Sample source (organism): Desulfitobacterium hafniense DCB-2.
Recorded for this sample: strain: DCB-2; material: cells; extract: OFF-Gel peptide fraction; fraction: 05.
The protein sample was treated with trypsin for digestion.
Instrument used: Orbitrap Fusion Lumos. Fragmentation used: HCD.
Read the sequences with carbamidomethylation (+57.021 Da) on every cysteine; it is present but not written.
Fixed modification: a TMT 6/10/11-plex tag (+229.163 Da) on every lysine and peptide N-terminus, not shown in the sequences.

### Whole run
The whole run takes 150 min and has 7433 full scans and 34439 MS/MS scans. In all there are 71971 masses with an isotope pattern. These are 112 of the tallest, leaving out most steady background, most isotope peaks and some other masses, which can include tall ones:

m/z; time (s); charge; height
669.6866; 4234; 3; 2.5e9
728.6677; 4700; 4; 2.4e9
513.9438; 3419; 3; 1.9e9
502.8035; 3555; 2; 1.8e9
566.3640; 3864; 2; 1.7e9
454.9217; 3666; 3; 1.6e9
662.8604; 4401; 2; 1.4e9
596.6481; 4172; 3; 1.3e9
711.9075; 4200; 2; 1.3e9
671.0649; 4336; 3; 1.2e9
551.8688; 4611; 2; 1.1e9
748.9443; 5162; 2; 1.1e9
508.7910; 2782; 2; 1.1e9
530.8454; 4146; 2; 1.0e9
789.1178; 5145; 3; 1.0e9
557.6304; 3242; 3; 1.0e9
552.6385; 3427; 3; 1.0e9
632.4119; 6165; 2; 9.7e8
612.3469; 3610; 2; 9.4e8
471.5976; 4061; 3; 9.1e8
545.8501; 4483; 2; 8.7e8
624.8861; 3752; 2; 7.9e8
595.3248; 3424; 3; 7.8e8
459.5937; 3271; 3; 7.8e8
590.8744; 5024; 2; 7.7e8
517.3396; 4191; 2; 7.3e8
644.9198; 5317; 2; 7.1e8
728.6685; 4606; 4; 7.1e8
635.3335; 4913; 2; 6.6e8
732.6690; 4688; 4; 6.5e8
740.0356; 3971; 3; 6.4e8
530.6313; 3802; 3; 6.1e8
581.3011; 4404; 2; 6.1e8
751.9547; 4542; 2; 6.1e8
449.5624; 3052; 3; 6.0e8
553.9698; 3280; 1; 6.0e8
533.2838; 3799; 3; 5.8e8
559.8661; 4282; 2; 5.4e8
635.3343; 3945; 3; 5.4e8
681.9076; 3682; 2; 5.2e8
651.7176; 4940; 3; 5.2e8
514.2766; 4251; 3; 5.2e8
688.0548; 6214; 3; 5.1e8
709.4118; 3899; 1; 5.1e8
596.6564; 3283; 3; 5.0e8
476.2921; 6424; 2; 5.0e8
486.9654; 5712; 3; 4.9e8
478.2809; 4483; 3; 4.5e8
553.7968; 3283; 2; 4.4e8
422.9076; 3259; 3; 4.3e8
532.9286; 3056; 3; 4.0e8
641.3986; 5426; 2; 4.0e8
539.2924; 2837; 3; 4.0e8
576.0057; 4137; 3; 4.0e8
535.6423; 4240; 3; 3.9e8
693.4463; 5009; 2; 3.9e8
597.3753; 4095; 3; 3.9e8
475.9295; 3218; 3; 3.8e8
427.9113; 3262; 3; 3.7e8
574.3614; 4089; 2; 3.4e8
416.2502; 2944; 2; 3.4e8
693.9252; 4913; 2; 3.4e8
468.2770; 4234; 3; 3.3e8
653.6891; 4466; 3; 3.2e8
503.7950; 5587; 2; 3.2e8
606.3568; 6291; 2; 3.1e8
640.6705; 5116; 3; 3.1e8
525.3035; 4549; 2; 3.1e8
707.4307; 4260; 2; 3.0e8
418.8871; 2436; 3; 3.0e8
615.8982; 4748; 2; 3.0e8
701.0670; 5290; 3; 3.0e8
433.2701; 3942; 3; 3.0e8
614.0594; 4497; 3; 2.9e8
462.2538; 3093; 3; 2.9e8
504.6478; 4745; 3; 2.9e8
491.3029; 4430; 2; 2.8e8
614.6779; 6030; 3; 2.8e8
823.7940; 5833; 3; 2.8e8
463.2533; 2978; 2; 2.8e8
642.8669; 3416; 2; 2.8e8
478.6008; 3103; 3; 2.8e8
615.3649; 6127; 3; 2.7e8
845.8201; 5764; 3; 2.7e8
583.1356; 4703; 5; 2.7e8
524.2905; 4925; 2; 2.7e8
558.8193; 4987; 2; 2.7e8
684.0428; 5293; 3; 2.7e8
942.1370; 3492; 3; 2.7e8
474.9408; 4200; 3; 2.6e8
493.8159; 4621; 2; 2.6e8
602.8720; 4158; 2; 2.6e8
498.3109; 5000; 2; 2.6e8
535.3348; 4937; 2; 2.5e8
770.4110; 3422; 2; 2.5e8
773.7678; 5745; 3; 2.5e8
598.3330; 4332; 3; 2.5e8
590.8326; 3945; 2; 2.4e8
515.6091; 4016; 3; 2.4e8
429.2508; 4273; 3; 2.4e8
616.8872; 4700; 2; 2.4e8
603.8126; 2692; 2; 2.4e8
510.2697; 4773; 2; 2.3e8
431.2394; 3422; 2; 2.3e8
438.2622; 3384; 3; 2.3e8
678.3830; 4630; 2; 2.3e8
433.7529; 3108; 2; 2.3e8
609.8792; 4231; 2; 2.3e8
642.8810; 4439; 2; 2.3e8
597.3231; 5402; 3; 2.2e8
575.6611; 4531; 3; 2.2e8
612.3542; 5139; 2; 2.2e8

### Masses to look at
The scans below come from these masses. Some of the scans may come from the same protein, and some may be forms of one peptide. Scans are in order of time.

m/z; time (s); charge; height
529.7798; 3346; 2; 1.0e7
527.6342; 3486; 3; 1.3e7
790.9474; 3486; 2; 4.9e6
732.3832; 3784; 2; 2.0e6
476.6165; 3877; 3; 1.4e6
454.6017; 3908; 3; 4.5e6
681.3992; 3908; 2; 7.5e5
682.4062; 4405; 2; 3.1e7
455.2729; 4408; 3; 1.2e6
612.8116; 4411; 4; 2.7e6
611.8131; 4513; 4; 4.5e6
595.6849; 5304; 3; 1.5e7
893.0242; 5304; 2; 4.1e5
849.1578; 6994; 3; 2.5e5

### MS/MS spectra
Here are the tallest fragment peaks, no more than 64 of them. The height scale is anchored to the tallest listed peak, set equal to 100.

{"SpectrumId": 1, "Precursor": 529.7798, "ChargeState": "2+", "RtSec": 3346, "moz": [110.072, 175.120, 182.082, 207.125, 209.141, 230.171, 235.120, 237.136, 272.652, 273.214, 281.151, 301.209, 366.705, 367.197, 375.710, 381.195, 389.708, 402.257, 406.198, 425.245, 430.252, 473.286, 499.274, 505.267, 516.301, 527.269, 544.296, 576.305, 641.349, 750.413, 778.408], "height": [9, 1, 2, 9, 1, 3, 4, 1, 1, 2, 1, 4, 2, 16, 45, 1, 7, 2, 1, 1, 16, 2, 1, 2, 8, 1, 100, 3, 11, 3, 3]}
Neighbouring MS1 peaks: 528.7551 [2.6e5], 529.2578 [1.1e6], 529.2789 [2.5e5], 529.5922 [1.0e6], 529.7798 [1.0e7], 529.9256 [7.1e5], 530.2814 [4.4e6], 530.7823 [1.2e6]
Suggested sequence: AENPHVY 99%
Source protein: Aminotransferase class I and II (Dhaf_2948, B8FYP8)
Interpreted peaks: Imm-H 110.072 | y1 182.082 | internal PH-28 207.125 | internal HV-28 209.141 | intact tag 230.171 | internal PH 235.120 | internal HV 237.136 | a1 273.214 | y2 281.151 | b1 301.209 | b5-17^2 381.195 | b5^2 389.708 | a2 402.257 | b2 430.252 | a3 516.301 | b3-17 527.269 | b3 544.296 | b4 641.349 | a5 750.413 | b5 778.408

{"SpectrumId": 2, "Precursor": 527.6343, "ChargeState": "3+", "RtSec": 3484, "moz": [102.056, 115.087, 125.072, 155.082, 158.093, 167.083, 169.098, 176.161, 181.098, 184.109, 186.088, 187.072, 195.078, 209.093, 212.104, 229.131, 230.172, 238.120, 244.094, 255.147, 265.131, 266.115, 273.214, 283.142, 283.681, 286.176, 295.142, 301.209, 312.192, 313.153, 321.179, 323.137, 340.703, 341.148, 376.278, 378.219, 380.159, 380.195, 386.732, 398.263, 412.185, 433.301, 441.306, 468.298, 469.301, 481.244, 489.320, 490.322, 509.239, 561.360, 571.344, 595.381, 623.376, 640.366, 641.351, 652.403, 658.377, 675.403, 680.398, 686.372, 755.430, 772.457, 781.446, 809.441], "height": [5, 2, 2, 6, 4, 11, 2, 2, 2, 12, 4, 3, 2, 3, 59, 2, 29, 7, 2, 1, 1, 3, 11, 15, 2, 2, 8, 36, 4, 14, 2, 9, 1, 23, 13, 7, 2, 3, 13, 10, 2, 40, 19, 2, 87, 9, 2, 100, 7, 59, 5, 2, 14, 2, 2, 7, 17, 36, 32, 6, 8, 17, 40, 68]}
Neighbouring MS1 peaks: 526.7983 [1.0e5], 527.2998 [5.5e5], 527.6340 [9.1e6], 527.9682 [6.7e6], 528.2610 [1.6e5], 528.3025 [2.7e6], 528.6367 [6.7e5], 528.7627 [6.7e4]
Suggested sequence: APAPGGEPNAGGK 99%
Source protein: Extracellular ligand-binding receptor (Dhaf_4926, B8G0I4)
Interpreted peaks: Imm-E 102.056 | internal PG 155.082 | internal NA-28 158.093 | internal PA 169.098 | internal PN-28 184.109 | internal NA 186.088 | internal GE 187.072 | internal PN 212.104 | intact tag 230.172 | internal GGE 244.094 | a1 273.214 | internal PNA 283.142 | b1 301.209 | internal EPN-18 323.137 | internal EPN 341.148 | y1 376.278 | y6-17^2 378.219 | internal PAPGG 380.195 | y6^2 386.732 | b2 398.263 | internal EPNA 412.185 | y2 433.301 | a3 441.306 | b3 469.301 | y3 490.322 | internal PAPGGE 509.239 | y4 561.360 | a5 595.381 | b5 623.376 | a6 652.403 | y5-17 658.377 | y5 675.403 | b6 680.398 | y6-17 755.430 | y6 772.457 | a7 781.446 | b7 809.441

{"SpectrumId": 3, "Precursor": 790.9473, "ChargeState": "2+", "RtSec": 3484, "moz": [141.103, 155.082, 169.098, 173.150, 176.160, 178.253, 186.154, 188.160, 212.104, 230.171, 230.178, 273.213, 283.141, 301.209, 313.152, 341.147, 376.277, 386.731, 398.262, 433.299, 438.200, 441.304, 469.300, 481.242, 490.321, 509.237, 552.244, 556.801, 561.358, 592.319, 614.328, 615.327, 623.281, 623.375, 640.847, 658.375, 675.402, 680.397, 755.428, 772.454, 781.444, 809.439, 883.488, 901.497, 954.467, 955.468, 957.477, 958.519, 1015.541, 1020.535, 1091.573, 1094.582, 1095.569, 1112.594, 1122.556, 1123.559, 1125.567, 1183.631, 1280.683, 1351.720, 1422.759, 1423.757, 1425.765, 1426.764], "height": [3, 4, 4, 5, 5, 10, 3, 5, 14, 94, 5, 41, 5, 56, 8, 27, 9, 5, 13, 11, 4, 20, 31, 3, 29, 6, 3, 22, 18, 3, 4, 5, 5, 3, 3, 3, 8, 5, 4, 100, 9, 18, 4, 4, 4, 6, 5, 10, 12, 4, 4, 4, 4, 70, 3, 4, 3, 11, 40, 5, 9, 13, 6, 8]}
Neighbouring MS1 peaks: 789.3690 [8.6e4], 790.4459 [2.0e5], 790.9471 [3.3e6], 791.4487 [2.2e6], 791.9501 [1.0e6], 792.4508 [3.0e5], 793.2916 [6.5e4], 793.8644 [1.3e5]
The same neutral mass as scan 2, in a different charge state and at about the same time. Recurring here: that scan's b7, y1, y2, y3, y4, y5, y6 and y6^2.
Suggested sequence: APAPGGEPNAGGK 99%
Source protein: Extracellular ligand-binding receptor (Dhaf_4926, B8G0I4)
Interpreted peaks: internal PA-28 141.103 | internal PG 155.082 | internal PA 169.098 | internal PN 212.104 | intact tag 230.171 | a1 273.213 | internal PNA 283.141 | b1 301.209 | internal EPN 341.147 | y1 376.277 | y6^2 386.731 | b2 398.262 | y2 433.299 | internal PGGEP 438.200 | a3 441.304 | b3 469.300 | y3 490.321 | internal PAPGGE 509.237 | internal PGGEPN 552.244 | y10^2 556.801 | y4 561.358 | y11^2 592.319 | b5 623.375 | y12^2 640.847 | y5-17 658.375 | y5 675.402 | b6 680.397 | y6-17 755.428 | y6 772.454 | a7 781.444 | b7 809.439 | y7-18 883.488 | y7 901.497 | y8 958.519 | y9 1015.541 | b9 1020.535 | b10 1091.573 | y10-18 1094.582 | y10-17 1095.569 | y10 1112.594 | y11 1183.631 | y12 1280.683

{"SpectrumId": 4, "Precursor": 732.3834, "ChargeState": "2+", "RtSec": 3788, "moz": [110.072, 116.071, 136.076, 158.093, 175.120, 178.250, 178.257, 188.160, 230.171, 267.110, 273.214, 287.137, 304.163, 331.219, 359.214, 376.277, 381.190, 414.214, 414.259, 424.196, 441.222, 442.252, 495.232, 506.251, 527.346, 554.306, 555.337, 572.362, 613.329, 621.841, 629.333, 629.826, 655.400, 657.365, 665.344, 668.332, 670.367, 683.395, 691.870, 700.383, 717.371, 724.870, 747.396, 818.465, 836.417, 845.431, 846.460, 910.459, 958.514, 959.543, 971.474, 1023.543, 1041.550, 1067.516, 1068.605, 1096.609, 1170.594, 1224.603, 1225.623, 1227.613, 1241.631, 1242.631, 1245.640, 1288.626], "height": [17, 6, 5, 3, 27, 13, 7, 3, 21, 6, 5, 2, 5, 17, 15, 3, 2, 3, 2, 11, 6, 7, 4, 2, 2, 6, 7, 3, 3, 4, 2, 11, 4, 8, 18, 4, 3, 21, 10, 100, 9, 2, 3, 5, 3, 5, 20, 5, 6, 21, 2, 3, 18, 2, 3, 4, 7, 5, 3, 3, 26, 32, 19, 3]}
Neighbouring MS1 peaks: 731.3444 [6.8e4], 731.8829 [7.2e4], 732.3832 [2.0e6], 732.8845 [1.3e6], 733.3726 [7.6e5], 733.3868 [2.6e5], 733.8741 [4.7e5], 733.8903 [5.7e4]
Suggested sequence: EM[Oxidation]LQYLHER 99%
Source protein: Radical SAM domain protein (Dhaf_4182, B8FTU8)
Interpreted peaks: Imm-H 110.072 | Imm-Y 136.076 | y1-17 158.093 | y1 175.120 | intact tag 230.171 | y2-17 287.137 | y2 304.163 | a1 331.219 | b1 359.214 | y6-18^2 414.214 | y3-17 424.196 | y3 441.222 | b2-64 442.252 | b2 506.251 | y4 554.306 | b3-64 555.337 | b4-64 683.395 | precursor-64^2 700.383 | y5 717.371 | b4 747.396 | y6 845.431 | b5-64 846.460 | b5 910.459 | y7 958.514 | b6-64 959.543 | b6 1023.543 | y8-64 1041.550 | b7-64 1096.609

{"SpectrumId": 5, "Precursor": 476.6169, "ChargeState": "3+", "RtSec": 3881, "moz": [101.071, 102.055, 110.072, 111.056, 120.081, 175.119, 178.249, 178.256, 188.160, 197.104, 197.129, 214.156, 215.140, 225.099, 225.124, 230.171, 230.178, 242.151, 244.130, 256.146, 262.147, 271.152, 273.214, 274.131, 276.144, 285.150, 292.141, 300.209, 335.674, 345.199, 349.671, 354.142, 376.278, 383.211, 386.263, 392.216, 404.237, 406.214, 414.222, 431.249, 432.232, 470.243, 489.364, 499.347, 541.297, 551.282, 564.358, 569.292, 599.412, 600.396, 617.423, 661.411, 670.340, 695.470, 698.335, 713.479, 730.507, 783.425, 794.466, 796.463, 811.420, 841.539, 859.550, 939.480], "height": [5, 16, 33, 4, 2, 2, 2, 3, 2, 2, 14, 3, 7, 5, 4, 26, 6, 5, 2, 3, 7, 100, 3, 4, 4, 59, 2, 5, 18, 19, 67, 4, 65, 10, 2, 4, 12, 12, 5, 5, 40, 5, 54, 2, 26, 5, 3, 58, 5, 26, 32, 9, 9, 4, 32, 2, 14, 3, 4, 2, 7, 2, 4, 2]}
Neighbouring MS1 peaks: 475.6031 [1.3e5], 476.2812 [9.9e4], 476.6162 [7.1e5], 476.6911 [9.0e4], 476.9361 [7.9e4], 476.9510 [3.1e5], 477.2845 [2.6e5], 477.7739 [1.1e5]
Suggested sequence: DSHELQIK 99%
Source protein: succinate dehydrogenase (Dhaf_0744, B8FW22)
Interpreted peaks: Imm-Q 101.071 | Imm-E 102.055 | Imm-H 110.072 | internal SH-28 197.104 | internal LQ-28 214.156 | internal SH 225.099 | intact tag 230.171 | internal LQ 242.151 | b3-18^2 276.144 | b3^2 285.150 | b1 345.199 | b4^2 349.671 | internal SHE 354.142 | y1 376.278 | a2 404.237 | b5^2 406.214 | b2-18 414.222 | b2 432.232 | b6^2 470.243 | y2 489.364 | a3 541.297 | b3-18 551.282 | b3 569.292 | y3-18 599.412 | y3-17 600.396 | y3 617.423 | a4 670.340 | b4 698.335 | y4-17 713.479 | y4 730.507 | a5 783.425 | b5 811.420 | y5-18 841.539 | y5 859.550 | b6 939.480

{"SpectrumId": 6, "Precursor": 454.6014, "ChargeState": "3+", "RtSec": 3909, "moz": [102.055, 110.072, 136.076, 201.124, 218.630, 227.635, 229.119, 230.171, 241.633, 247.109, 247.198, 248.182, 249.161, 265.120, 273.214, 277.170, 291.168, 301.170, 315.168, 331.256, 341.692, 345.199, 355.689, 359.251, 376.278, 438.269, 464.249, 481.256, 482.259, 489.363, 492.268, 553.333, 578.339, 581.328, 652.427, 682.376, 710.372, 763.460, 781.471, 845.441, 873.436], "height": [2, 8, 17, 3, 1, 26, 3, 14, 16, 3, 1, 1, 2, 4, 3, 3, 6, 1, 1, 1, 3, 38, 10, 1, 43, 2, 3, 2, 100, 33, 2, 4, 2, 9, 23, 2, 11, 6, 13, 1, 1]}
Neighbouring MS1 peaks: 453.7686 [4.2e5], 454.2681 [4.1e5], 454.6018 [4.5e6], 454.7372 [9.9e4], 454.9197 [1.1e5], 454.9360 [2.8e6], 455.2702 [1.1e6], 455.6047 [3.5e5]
Suggested sequence: DHVEYLK 99%
Source protein: YCII-related (Dhaf_1746, B8FPX8)
Interpreted peaks: Imm-E 102.055 | Imm-H 110.072 | Imm-Y 136.076 | internal VE-28 201.124 | internal VE 229.119 | intact tag 230.171 | b2^2 241.633 | b3^2 291.168 | b1 345.199 | b4^2 355.689 | y1-17 359.251 | y1 376.278 | b2-18 464.249 | b2 482.259 | y2 489.363 | a3 553.333 | b3 581.328 | y3 652.427 | a4 682.376 | b4 710.372 | y4-18 763.460 | y4 781.471 | a5 845.441 | b5 873.436

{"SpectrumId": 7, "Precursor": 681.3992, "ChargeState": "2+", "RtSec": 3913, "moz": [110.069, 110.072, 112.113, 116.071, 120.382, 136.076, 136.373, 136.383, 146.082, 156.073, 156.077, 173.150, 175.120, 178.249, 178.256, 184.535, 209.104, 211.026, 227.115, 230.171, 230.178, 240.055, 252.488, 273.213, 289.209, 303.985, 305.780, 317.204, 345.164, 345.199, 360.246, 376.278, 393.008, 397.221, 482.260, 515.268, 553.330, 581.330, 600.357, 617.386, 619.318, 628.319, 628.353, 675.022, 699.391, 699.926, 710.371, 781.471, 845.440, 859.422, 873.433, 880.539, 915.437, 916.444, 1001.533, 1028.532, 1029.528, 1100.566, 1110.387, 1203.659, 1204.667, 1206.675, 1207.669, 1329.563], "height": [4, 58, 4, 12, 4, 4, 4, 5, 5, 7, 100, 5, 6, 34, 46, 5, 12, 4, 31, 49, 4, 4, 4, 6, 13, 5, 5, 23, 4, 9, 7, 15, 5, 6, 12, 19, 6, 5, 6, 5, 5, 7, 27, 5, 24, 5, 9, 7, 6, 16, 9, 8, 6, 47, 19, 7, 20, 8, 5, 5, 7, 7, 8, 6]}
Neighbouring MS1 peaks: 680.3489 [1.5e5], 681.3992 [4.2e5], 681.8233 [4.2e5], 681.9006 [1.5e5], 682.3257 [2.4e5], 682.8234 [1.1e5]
Same neutral mass as scan 6, at another charge and at about the same time. The peaks in common include scan 6's b1, b2, b3, b4, b5, y1 and y4.
Suggested sequence: DHVEYLK 98%
Source protein: YCII-related (Dhaf_1746, B8FPX8)
Interpreted peaks: Imm-H 110.072 | Imm-Y 136.076 | intact tag 230.171 | a1 317.204 | b1 345.199 | y1 376.278 | b2 482.260 | a3 553.330 | b3 581.330 | b4 710.371 | y4 781.471 | a5 845.440 | b5 873.433 | y5 880.539

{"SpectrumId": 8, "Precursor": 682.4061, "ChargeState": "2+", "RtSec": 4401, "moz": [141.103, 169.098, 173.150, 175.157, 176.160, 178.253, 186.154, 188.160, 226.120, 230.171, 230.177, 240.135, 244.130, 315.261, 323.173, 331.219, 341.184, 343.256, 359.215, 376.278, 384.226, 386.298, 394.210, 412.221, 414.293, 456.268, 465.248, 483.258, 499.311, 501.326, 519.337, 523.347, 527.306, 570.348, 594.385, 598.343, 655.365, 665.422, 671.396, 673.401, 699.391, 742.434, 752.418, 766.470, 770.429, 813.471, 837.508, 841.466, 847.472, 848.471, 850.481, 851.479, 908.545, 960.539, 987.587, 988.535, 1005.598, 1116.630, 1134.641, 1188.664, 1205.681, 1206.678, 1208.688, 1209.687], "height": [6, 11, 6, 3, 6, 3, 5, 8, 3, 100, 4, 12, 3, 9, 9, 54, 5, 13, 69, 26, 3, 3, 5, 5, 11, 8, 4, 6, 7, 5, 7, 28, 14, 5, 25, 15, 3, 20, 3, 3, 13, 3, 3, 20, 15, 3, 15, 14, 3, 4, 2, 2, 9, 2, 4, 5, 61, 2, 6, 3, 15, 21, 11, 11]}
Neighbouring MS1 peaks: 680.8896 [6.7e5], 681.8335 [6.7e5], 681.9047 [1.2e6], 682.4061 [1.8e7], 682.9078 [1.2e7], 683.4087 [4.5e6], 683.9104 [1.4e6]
Suggested sequence: EPAATAAFK 99%
Source protein: Extracellular ligand-binding receptor (Dhaf_4926, B8G0I4)
Interpreted peaks: internal PA-28 141.103 | internal PA 169.098 | internal AAT-18 226.120 | intact tag 230.171 | internal PAA 240.135 | internal AAT 244.130 | a1 331.219 | internal PAAT 341.184 | b1 359.215 | y1 376.278 | internal PAATA 412.221 | b2 456.268 | internal PAATAA 483.258 | a3 499.311 | y2 523.347 | b3 527.306 | a4 570.348 | y3 594.385 | b4 598.343 | y4 665.422 | a5 671.396 | precursor-18^2 673.401 | b5 699.391 | a6 742.434 | b6-18 752.418 | y5 766.470 | b6 770.429 | a7 813.471 | y6 837.508 | b7 841.466 | y7 908.545 | a8 960.539 | y8-18 987.587 | b8 988.535 | y8 1005.598

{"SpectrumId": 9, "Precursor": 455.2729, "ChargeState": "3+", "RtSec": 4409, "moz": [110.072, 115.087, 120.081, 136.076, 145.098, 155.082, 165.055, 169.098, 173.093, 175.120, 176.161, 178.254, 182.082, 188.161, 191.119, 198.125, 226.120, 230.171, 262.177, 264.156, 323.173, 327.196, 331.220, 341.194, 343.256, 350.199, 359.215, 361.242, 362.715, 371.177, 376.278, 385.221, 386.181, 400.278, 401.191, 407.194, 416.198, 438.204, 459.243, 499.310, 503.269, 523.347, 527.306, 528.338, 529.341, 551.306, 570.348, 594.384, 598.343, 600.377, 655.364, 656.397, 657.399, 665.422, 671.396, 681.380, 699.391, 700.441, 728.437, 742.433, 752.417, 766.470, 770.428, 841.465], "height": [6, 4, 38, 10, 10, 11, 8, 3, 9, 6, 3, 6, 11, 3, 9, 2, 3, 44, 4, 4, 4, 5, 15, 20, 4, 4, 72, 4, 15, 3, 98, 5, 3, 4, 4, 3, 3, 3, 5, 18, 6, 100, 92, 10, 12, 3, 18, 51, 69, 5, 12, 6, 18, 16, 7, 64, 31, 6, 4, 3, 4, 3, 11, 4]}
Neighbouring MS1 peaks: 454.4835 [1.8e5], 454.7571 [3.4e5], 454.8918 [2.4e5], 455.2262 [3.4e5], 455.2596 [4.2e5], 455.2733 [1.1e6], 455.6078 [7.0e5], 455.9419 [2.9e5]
The same neutral mass as scan 8, in a different charge state and at about the same time. Shared peaks include that scan's b5, b6, b7, y1, y2, y3, y4 and y5.
Suggested sequence: EPAATAAFK 99%
Source protein: Extracellular ligand-binding receptor (Dhaf_4926, B8G0I4)
Interpreted peaks: Imm-F 120.081 | internal AT-28 145.098 | internal AT-18 155.082 | internal PA 169.098 | internal AT 173.093 | intact tag 230.171 | y2^2 262.177 | a1 331.220 | b1 359.215 | y1 376.278 | a3 499.310 | y2 523.347 | b3 527.306 | a4 570.348 | y3 594.384 | b4 598.343 | y4 665.422 | a5 671.396 | b5-18 681.380 | b5 699.391 | a6 742.433 | b6-18 752.417 | y5 766.470 | b6 770.428 | b7 841.465

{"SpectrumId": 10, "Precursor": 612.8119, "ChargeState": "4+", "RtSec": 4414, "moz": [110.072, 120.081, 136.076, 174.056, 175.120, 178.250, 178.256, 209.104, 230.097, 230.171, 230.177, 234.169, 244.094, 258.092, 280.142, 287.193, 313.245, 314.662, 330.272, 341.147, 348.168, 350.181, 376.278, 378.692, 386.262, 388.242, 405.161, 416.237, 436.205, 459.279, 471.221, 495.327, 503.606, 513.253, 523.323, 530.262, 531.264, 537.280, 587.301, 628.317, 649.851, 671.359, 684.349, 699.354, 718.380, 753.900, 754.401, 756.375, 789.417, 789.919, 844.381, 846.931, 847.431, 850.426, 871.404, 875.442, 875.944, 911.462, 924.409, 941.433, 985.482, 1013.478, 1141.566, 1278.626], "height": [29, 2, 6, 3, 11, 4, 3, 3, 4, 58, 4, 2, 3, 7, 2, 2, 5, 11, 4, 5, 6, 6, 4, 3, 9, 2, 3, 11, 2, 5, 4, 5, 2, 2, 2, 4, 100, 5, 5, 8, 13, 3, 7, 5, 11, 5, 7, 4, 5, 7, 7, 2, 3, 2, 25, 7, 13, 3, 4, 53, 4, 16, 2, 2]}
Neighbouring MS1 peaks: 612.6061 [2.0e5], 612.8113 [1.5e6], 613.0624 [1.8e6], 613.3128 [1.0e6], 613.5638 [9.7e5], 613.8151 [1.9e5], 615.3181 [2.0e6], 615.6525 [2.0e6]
Suggested sequence: GEDPAGDAAHKPCFTAW[Trp->Kynurenin]R 90%
Source protein: Radical SAM domain protein (Dhaf_4182, B8FTU8)
Interpreted peaks: Imm-H 110.072 | Imm-F 120.081 | y1 175.120 | internal AH 209.104 | internal PC-28 230.097 | intact tag 230.171 | internal AGD 244.094 | internal PC 258.092 | internal AAH 280.142 | b1 287.193 | internal DPAG 341.147 | y2-17 348.168 | a2 388.242 | internal PCF 405.161 | b2 416.237 | y7^2 471.221 | internal HK 495.327 | b3-18 513.253 | b3 531.264 | y4 537.280 | b4 628.317 | y8^2 649.851 | a5 671.359 | y5 684.349 | b5 699.354 | y9^2 718.380 | y10^2 753.900 | b11^2 754.401 | b6 756.375 | y11^2 789.417 | y11^2 13C 789.919 | y6 844.381 | y12^2 846.931 | y12^2 13C 847.431 | b7 871.404 | y13^2 875.442 | y13^2 13C 875.944 | y7 941.433 | a9 985.482 | b9 1013.478

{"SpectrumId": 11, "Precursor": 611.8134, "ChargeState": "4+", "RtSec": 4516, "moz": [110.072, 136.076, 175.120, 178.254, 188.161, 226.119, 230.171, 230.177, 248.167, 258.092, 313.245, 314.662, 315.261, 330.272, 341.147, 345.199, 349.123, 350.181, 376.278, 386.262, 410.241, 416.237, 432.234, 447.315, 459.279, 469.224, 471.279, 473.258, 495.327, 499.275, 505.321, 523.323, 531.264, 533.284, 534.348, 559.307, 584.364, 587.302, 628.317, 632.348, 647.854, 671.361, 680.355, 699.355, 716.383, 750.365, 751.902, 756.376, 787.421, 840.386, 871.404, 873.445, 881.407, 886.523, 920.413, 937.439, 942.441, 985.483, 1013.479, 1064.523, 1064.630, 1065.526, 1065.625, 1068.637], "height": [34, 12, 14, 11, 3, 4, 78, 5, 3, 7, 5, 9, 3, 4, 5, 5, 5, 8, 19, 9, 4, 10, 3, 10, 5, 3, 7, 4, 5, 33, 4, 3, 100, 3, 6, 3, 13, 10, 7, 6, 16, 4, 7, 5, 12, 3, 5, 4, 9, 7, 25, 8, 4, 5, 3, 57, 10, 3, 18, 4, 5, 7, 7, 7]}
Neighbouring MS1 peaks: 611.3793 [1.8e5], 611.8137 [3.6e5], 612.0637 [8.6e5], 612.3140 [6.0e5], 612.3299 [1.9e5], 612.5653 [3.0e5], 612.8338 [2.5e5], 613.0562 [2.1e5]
Compared with scan 10, the neutral mass is about 3.99 Da lighter. Recurring here: that scan's b2, b3, b4, b5, b6, b7, b9 and y1. Shifted by that mass, divided by the ion's charge: scan 10's y4 to 533.284, y5 to 680.355, y6 to 840.386, y7 to 937.439, y7^2 to 469.224.
Suggested sequence: GEDPAGDAAHKPCFTAWR 99%
Source protein: Radical SAM domain protein (Dhaf_4182, B8FTU8)
Interpreted peaks: Imm-H 110.072 | y1 175.120 | internal PAG 226.119 | intact tag 230.171 | internal PC 258.092 | internal DPAG 341.147 | b2 416.237 | y3 432.234 | y7^2 469.224 | internal HK 495.327 | b3 531.264 | y4 533.284 | b4 628.317 | y8^2 647.854 | a5 671.361 | y5 680.355 | b5 699.355 | y9^2 716.383 | y10^2 751.902 | b6 756.376 | y11^2 787.421 | y6 840.386 | b7 871.404 | y13^2 873.445 | y7-17 920.413 | y7 937.439 | b8 942.441 | a9 985.483 | b9 1013.479

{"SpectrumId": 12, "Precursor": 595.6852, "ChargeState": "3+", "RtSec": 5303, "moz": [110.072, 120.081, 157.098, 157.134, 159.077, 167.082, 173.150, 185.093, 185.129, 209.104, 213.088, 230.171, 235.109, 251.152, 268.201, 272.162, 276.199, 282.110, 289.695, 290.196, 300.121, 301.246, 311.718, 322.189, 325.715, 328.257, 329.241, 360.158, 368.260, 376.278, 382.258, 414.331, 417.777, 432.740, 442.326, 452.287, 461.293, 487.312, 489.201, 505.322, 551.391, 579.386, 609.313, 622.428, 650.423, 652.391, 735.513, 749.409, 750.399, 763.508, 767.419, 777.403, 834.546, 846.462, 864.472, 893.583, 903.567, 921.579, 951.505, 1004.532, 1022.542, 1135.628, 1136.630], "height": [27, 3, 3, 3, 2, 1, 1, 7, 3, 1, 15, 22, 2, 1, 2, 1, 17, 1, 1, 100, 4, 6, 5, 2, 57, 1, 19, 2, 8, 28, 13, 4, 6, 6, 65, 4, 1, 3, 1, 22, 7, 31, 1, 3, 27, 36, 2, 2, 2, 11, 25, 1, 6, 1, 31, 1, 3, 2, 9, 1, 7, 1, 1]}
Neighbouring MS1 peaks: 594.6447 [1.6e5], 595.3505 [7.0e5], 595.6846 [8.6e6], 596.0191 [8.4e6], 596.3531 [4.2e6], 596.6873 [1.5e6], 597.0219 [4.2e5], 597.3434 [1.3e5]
Suggested sequence: VLHALASPDFEK 99%
Source protein: Aminotransferase class I and II (Dhaf_2948, B8FYP8)
Interpreted peaks: Imm-H 110.072 | Imm-F 120.081 | internal SP-28 157.098 | internal AL-28 157.134 | internal AS 159.077 | internal SP-18 167.082 | internal SP 185.093 | internal AL 185.129 | internal HA 209.104 | internal PD 213.088 | intact tag 230.171 | internal LH 251.152 | internal LAS 272.162 | internal SPD-18 282.110 | b3^2 290.196 | internal SPD 300.121 | a1 301.246 | internal LHA 322.189 | b4^2 325.715 | b1 329.241 | internal PDF 360.158 | y1 376.278 | b5^2 382.258 | a2 414.331 | b6^2 417.777 | y5^2 432.740 | b2 442.326 | b7-18^2 452.287 | b7^2 461.293 | y2-18 487.312 | internal PDFE 489.201 | y2 505.322 | a3 551.391 | b3 579.386 | a4 622.428 | b4 650.423 | y3 652.391 | a5 735.513 | y4-18 749.409 | y4-17 750.399 | b5 763.508 | y4 767.419 | b6 834.546 | y5-18 846.462 | y5 864.472 | a7 893.583 | b7-18 903.567 | b7 921.579 | y6 951.505 | y7-18 1004.532 | y7 1022.542 | y8 1135.628 | y8 13C 1136.630

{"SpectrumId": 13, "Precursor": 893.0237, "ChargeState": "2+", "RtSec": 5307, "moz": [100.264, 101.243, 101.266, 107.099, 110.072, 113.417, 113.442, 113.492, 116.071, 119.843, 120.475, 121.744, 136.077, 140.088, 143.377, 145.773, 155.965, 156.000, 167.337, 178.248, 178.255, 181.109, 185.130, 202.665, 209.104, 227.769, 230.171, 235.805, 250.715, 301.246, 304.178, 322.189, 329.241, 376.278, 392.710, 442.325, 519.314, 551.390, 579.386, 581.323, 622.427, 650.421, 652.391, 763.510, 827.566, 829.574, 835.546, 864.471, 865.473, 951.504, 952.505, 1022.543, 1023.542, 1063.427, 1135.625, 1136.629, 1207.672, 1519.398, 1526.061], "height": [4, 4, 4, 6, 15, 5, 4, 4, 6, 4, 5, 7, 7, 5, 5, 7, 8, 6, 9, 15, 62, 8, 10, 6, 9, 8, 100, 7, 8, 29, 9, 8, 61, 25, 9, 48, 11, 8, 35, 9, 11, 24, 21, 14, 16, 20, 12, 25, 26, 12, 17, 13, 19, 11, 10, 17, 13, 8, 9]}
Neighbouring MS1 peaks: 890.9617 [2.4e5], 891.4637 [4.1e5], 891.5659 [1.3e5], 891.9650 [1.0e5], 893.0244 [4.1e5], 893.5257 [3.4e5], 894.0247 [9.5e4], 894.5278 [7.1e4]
Same neutral mass as scan 12, at another charge and at about the same time. The peaks in common include scan 12's b4, b5, y1, y3, y5, y6, y7 and y8.
Suggested sequence: VLHALASPDFEK 99%
Source protein: Aminotransferase class I and II (Dhaf_2948, B8FYP8)
Interpreted peaks: Imm-H 110.072 | intact tag 230.171 | a1 301.246 | internal LHA 322.189 | b1 329.241 | y1 376.278 | b2 442.325 | a3 551.390 | b3 579.386 | a4 622.427 | b4 650.421 | y3 652.391 | b5 763.510 | y5 864.471 | y5 13C 865.473 | y6 951.504 | y7 1022.543 | y8 1135.625

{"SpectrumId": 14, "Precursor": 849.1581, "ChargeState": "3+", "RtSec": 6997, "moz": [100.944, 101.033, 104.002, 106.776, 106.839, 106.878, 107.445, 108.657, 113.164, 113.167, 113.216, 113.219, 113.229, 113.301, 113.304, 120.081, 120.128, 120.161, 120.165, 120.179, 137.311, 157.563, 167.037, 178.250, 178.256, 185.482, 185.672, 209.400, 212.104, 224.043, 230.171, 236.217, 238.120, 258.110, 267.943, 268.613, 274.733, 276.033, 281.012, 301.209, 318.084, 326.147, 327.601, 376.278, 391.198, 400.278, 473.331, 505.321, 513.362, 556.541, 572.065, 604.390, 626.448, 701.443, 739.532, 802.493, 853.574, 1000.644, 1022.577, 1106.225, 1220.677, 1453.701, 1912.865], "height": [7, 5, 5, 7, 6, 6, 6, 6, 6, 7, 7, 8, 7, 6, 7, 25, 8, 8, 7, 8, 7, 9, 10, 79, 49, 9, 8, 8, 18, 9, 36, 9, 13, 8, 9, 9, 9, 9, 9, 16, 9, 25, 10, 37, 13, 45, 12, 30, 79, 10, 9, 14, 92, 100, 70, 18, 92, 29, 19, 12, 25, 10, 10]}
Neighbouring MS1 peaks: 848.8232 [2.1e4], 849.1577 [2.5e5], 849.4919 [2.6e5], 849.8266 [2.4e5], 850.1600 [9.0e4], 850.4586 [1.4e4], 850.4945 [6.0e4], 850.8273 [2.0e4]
Suggested sequence: AVLLLNFPNNPTGYTPVEK 99%
Source protein: Aminotransferase class I and II (Dhaf_2948, B8FYP8)
Interpreted peaks: Imm-F 120.081 | internal PN 212.104 | intact tag 230.171 | b1 301.209 | internal PNN 326.147 | y1 376.278 | b2 400.278 | y2 505.321 | b3 513.362 | y3 604.390 | b4 626.448 | y4 701.443 | b5 739.532 | y5 802.493 | b6 853.574 | b7 1000.644 | y7 1022.577 | y9 1220.677

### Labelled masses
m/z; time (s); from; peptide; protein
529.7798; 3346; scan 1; AENPHVY; Aminotransferase class I and II (B8FYP8)
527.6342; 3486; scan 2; APAPGGEPNAGGK; Extracellular ligand-binding receptor (B8G0I4)
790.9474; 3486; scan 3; APAPGGEPNAGGK; Extracellular ligand-binding receptor (B8G0I4)
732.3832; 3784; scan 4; EM[Oxidation]LQYLHER; Radical SAM domain protein (B8FTU8)
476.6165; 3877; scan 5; DSHELQIK; succinate dehydrogenase (B8FW22)
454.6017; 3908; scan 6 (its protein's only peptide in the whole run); DHVEYLK; YCII-related (B8FPX8) (rests on one peptide)
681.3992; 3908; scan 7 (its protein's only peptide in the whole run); DHVEYLK; YCII-related (B8FPX8) (rests on one peptide)
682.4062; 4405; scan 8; EPAATAAFK; Extracellular ligand-binding receptor (B8G0I4)
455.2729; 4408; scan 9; EPAATAAFK; Extracellular ligand-binding receptor (B8G0I4)
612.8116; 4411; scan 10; GEDPAGDAAHKPCFTAW[Trp->Kynurenin]R; Radical SAM domain protein (B8FTU8)
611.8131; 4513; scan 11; GEDPAGDAAHKPCFTAWR; Radical SAM domain protein (B8FTU8)
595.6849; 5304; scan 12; VLHALASPDFEK; Aminotransferase class I and II (B8FYP8)
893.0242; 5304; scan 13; VLHALASPDFEK; Aminotransferase class I and II (B8FYP8)
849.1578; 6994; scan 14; AVLLLNFPNNPTGYTPVEK; Aminotransferase class I and II (B8FYP8)

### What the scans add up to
- Scans 1, 12, 13 and 14: 3 peptides of Aminotransferase class I and II (Dhaf_2948, B8FYP8). These scans cover residues 14-20, 192-210 and 319-330 of its 429 residues.
- Scans 2, 3, 8 and 9: 2 peptides of Extracellular ligand-binding receptor (Dhaf_4926, B8G0I4). These scans cover residues 27-48 of its 396 residues.
- Scans 4, 10 and 11: 2 peptides of Radical SAM domain protein (Dhaf_4182, B8FTU8). These scans cover residues 106-114 and 265-282 of its 367 residues.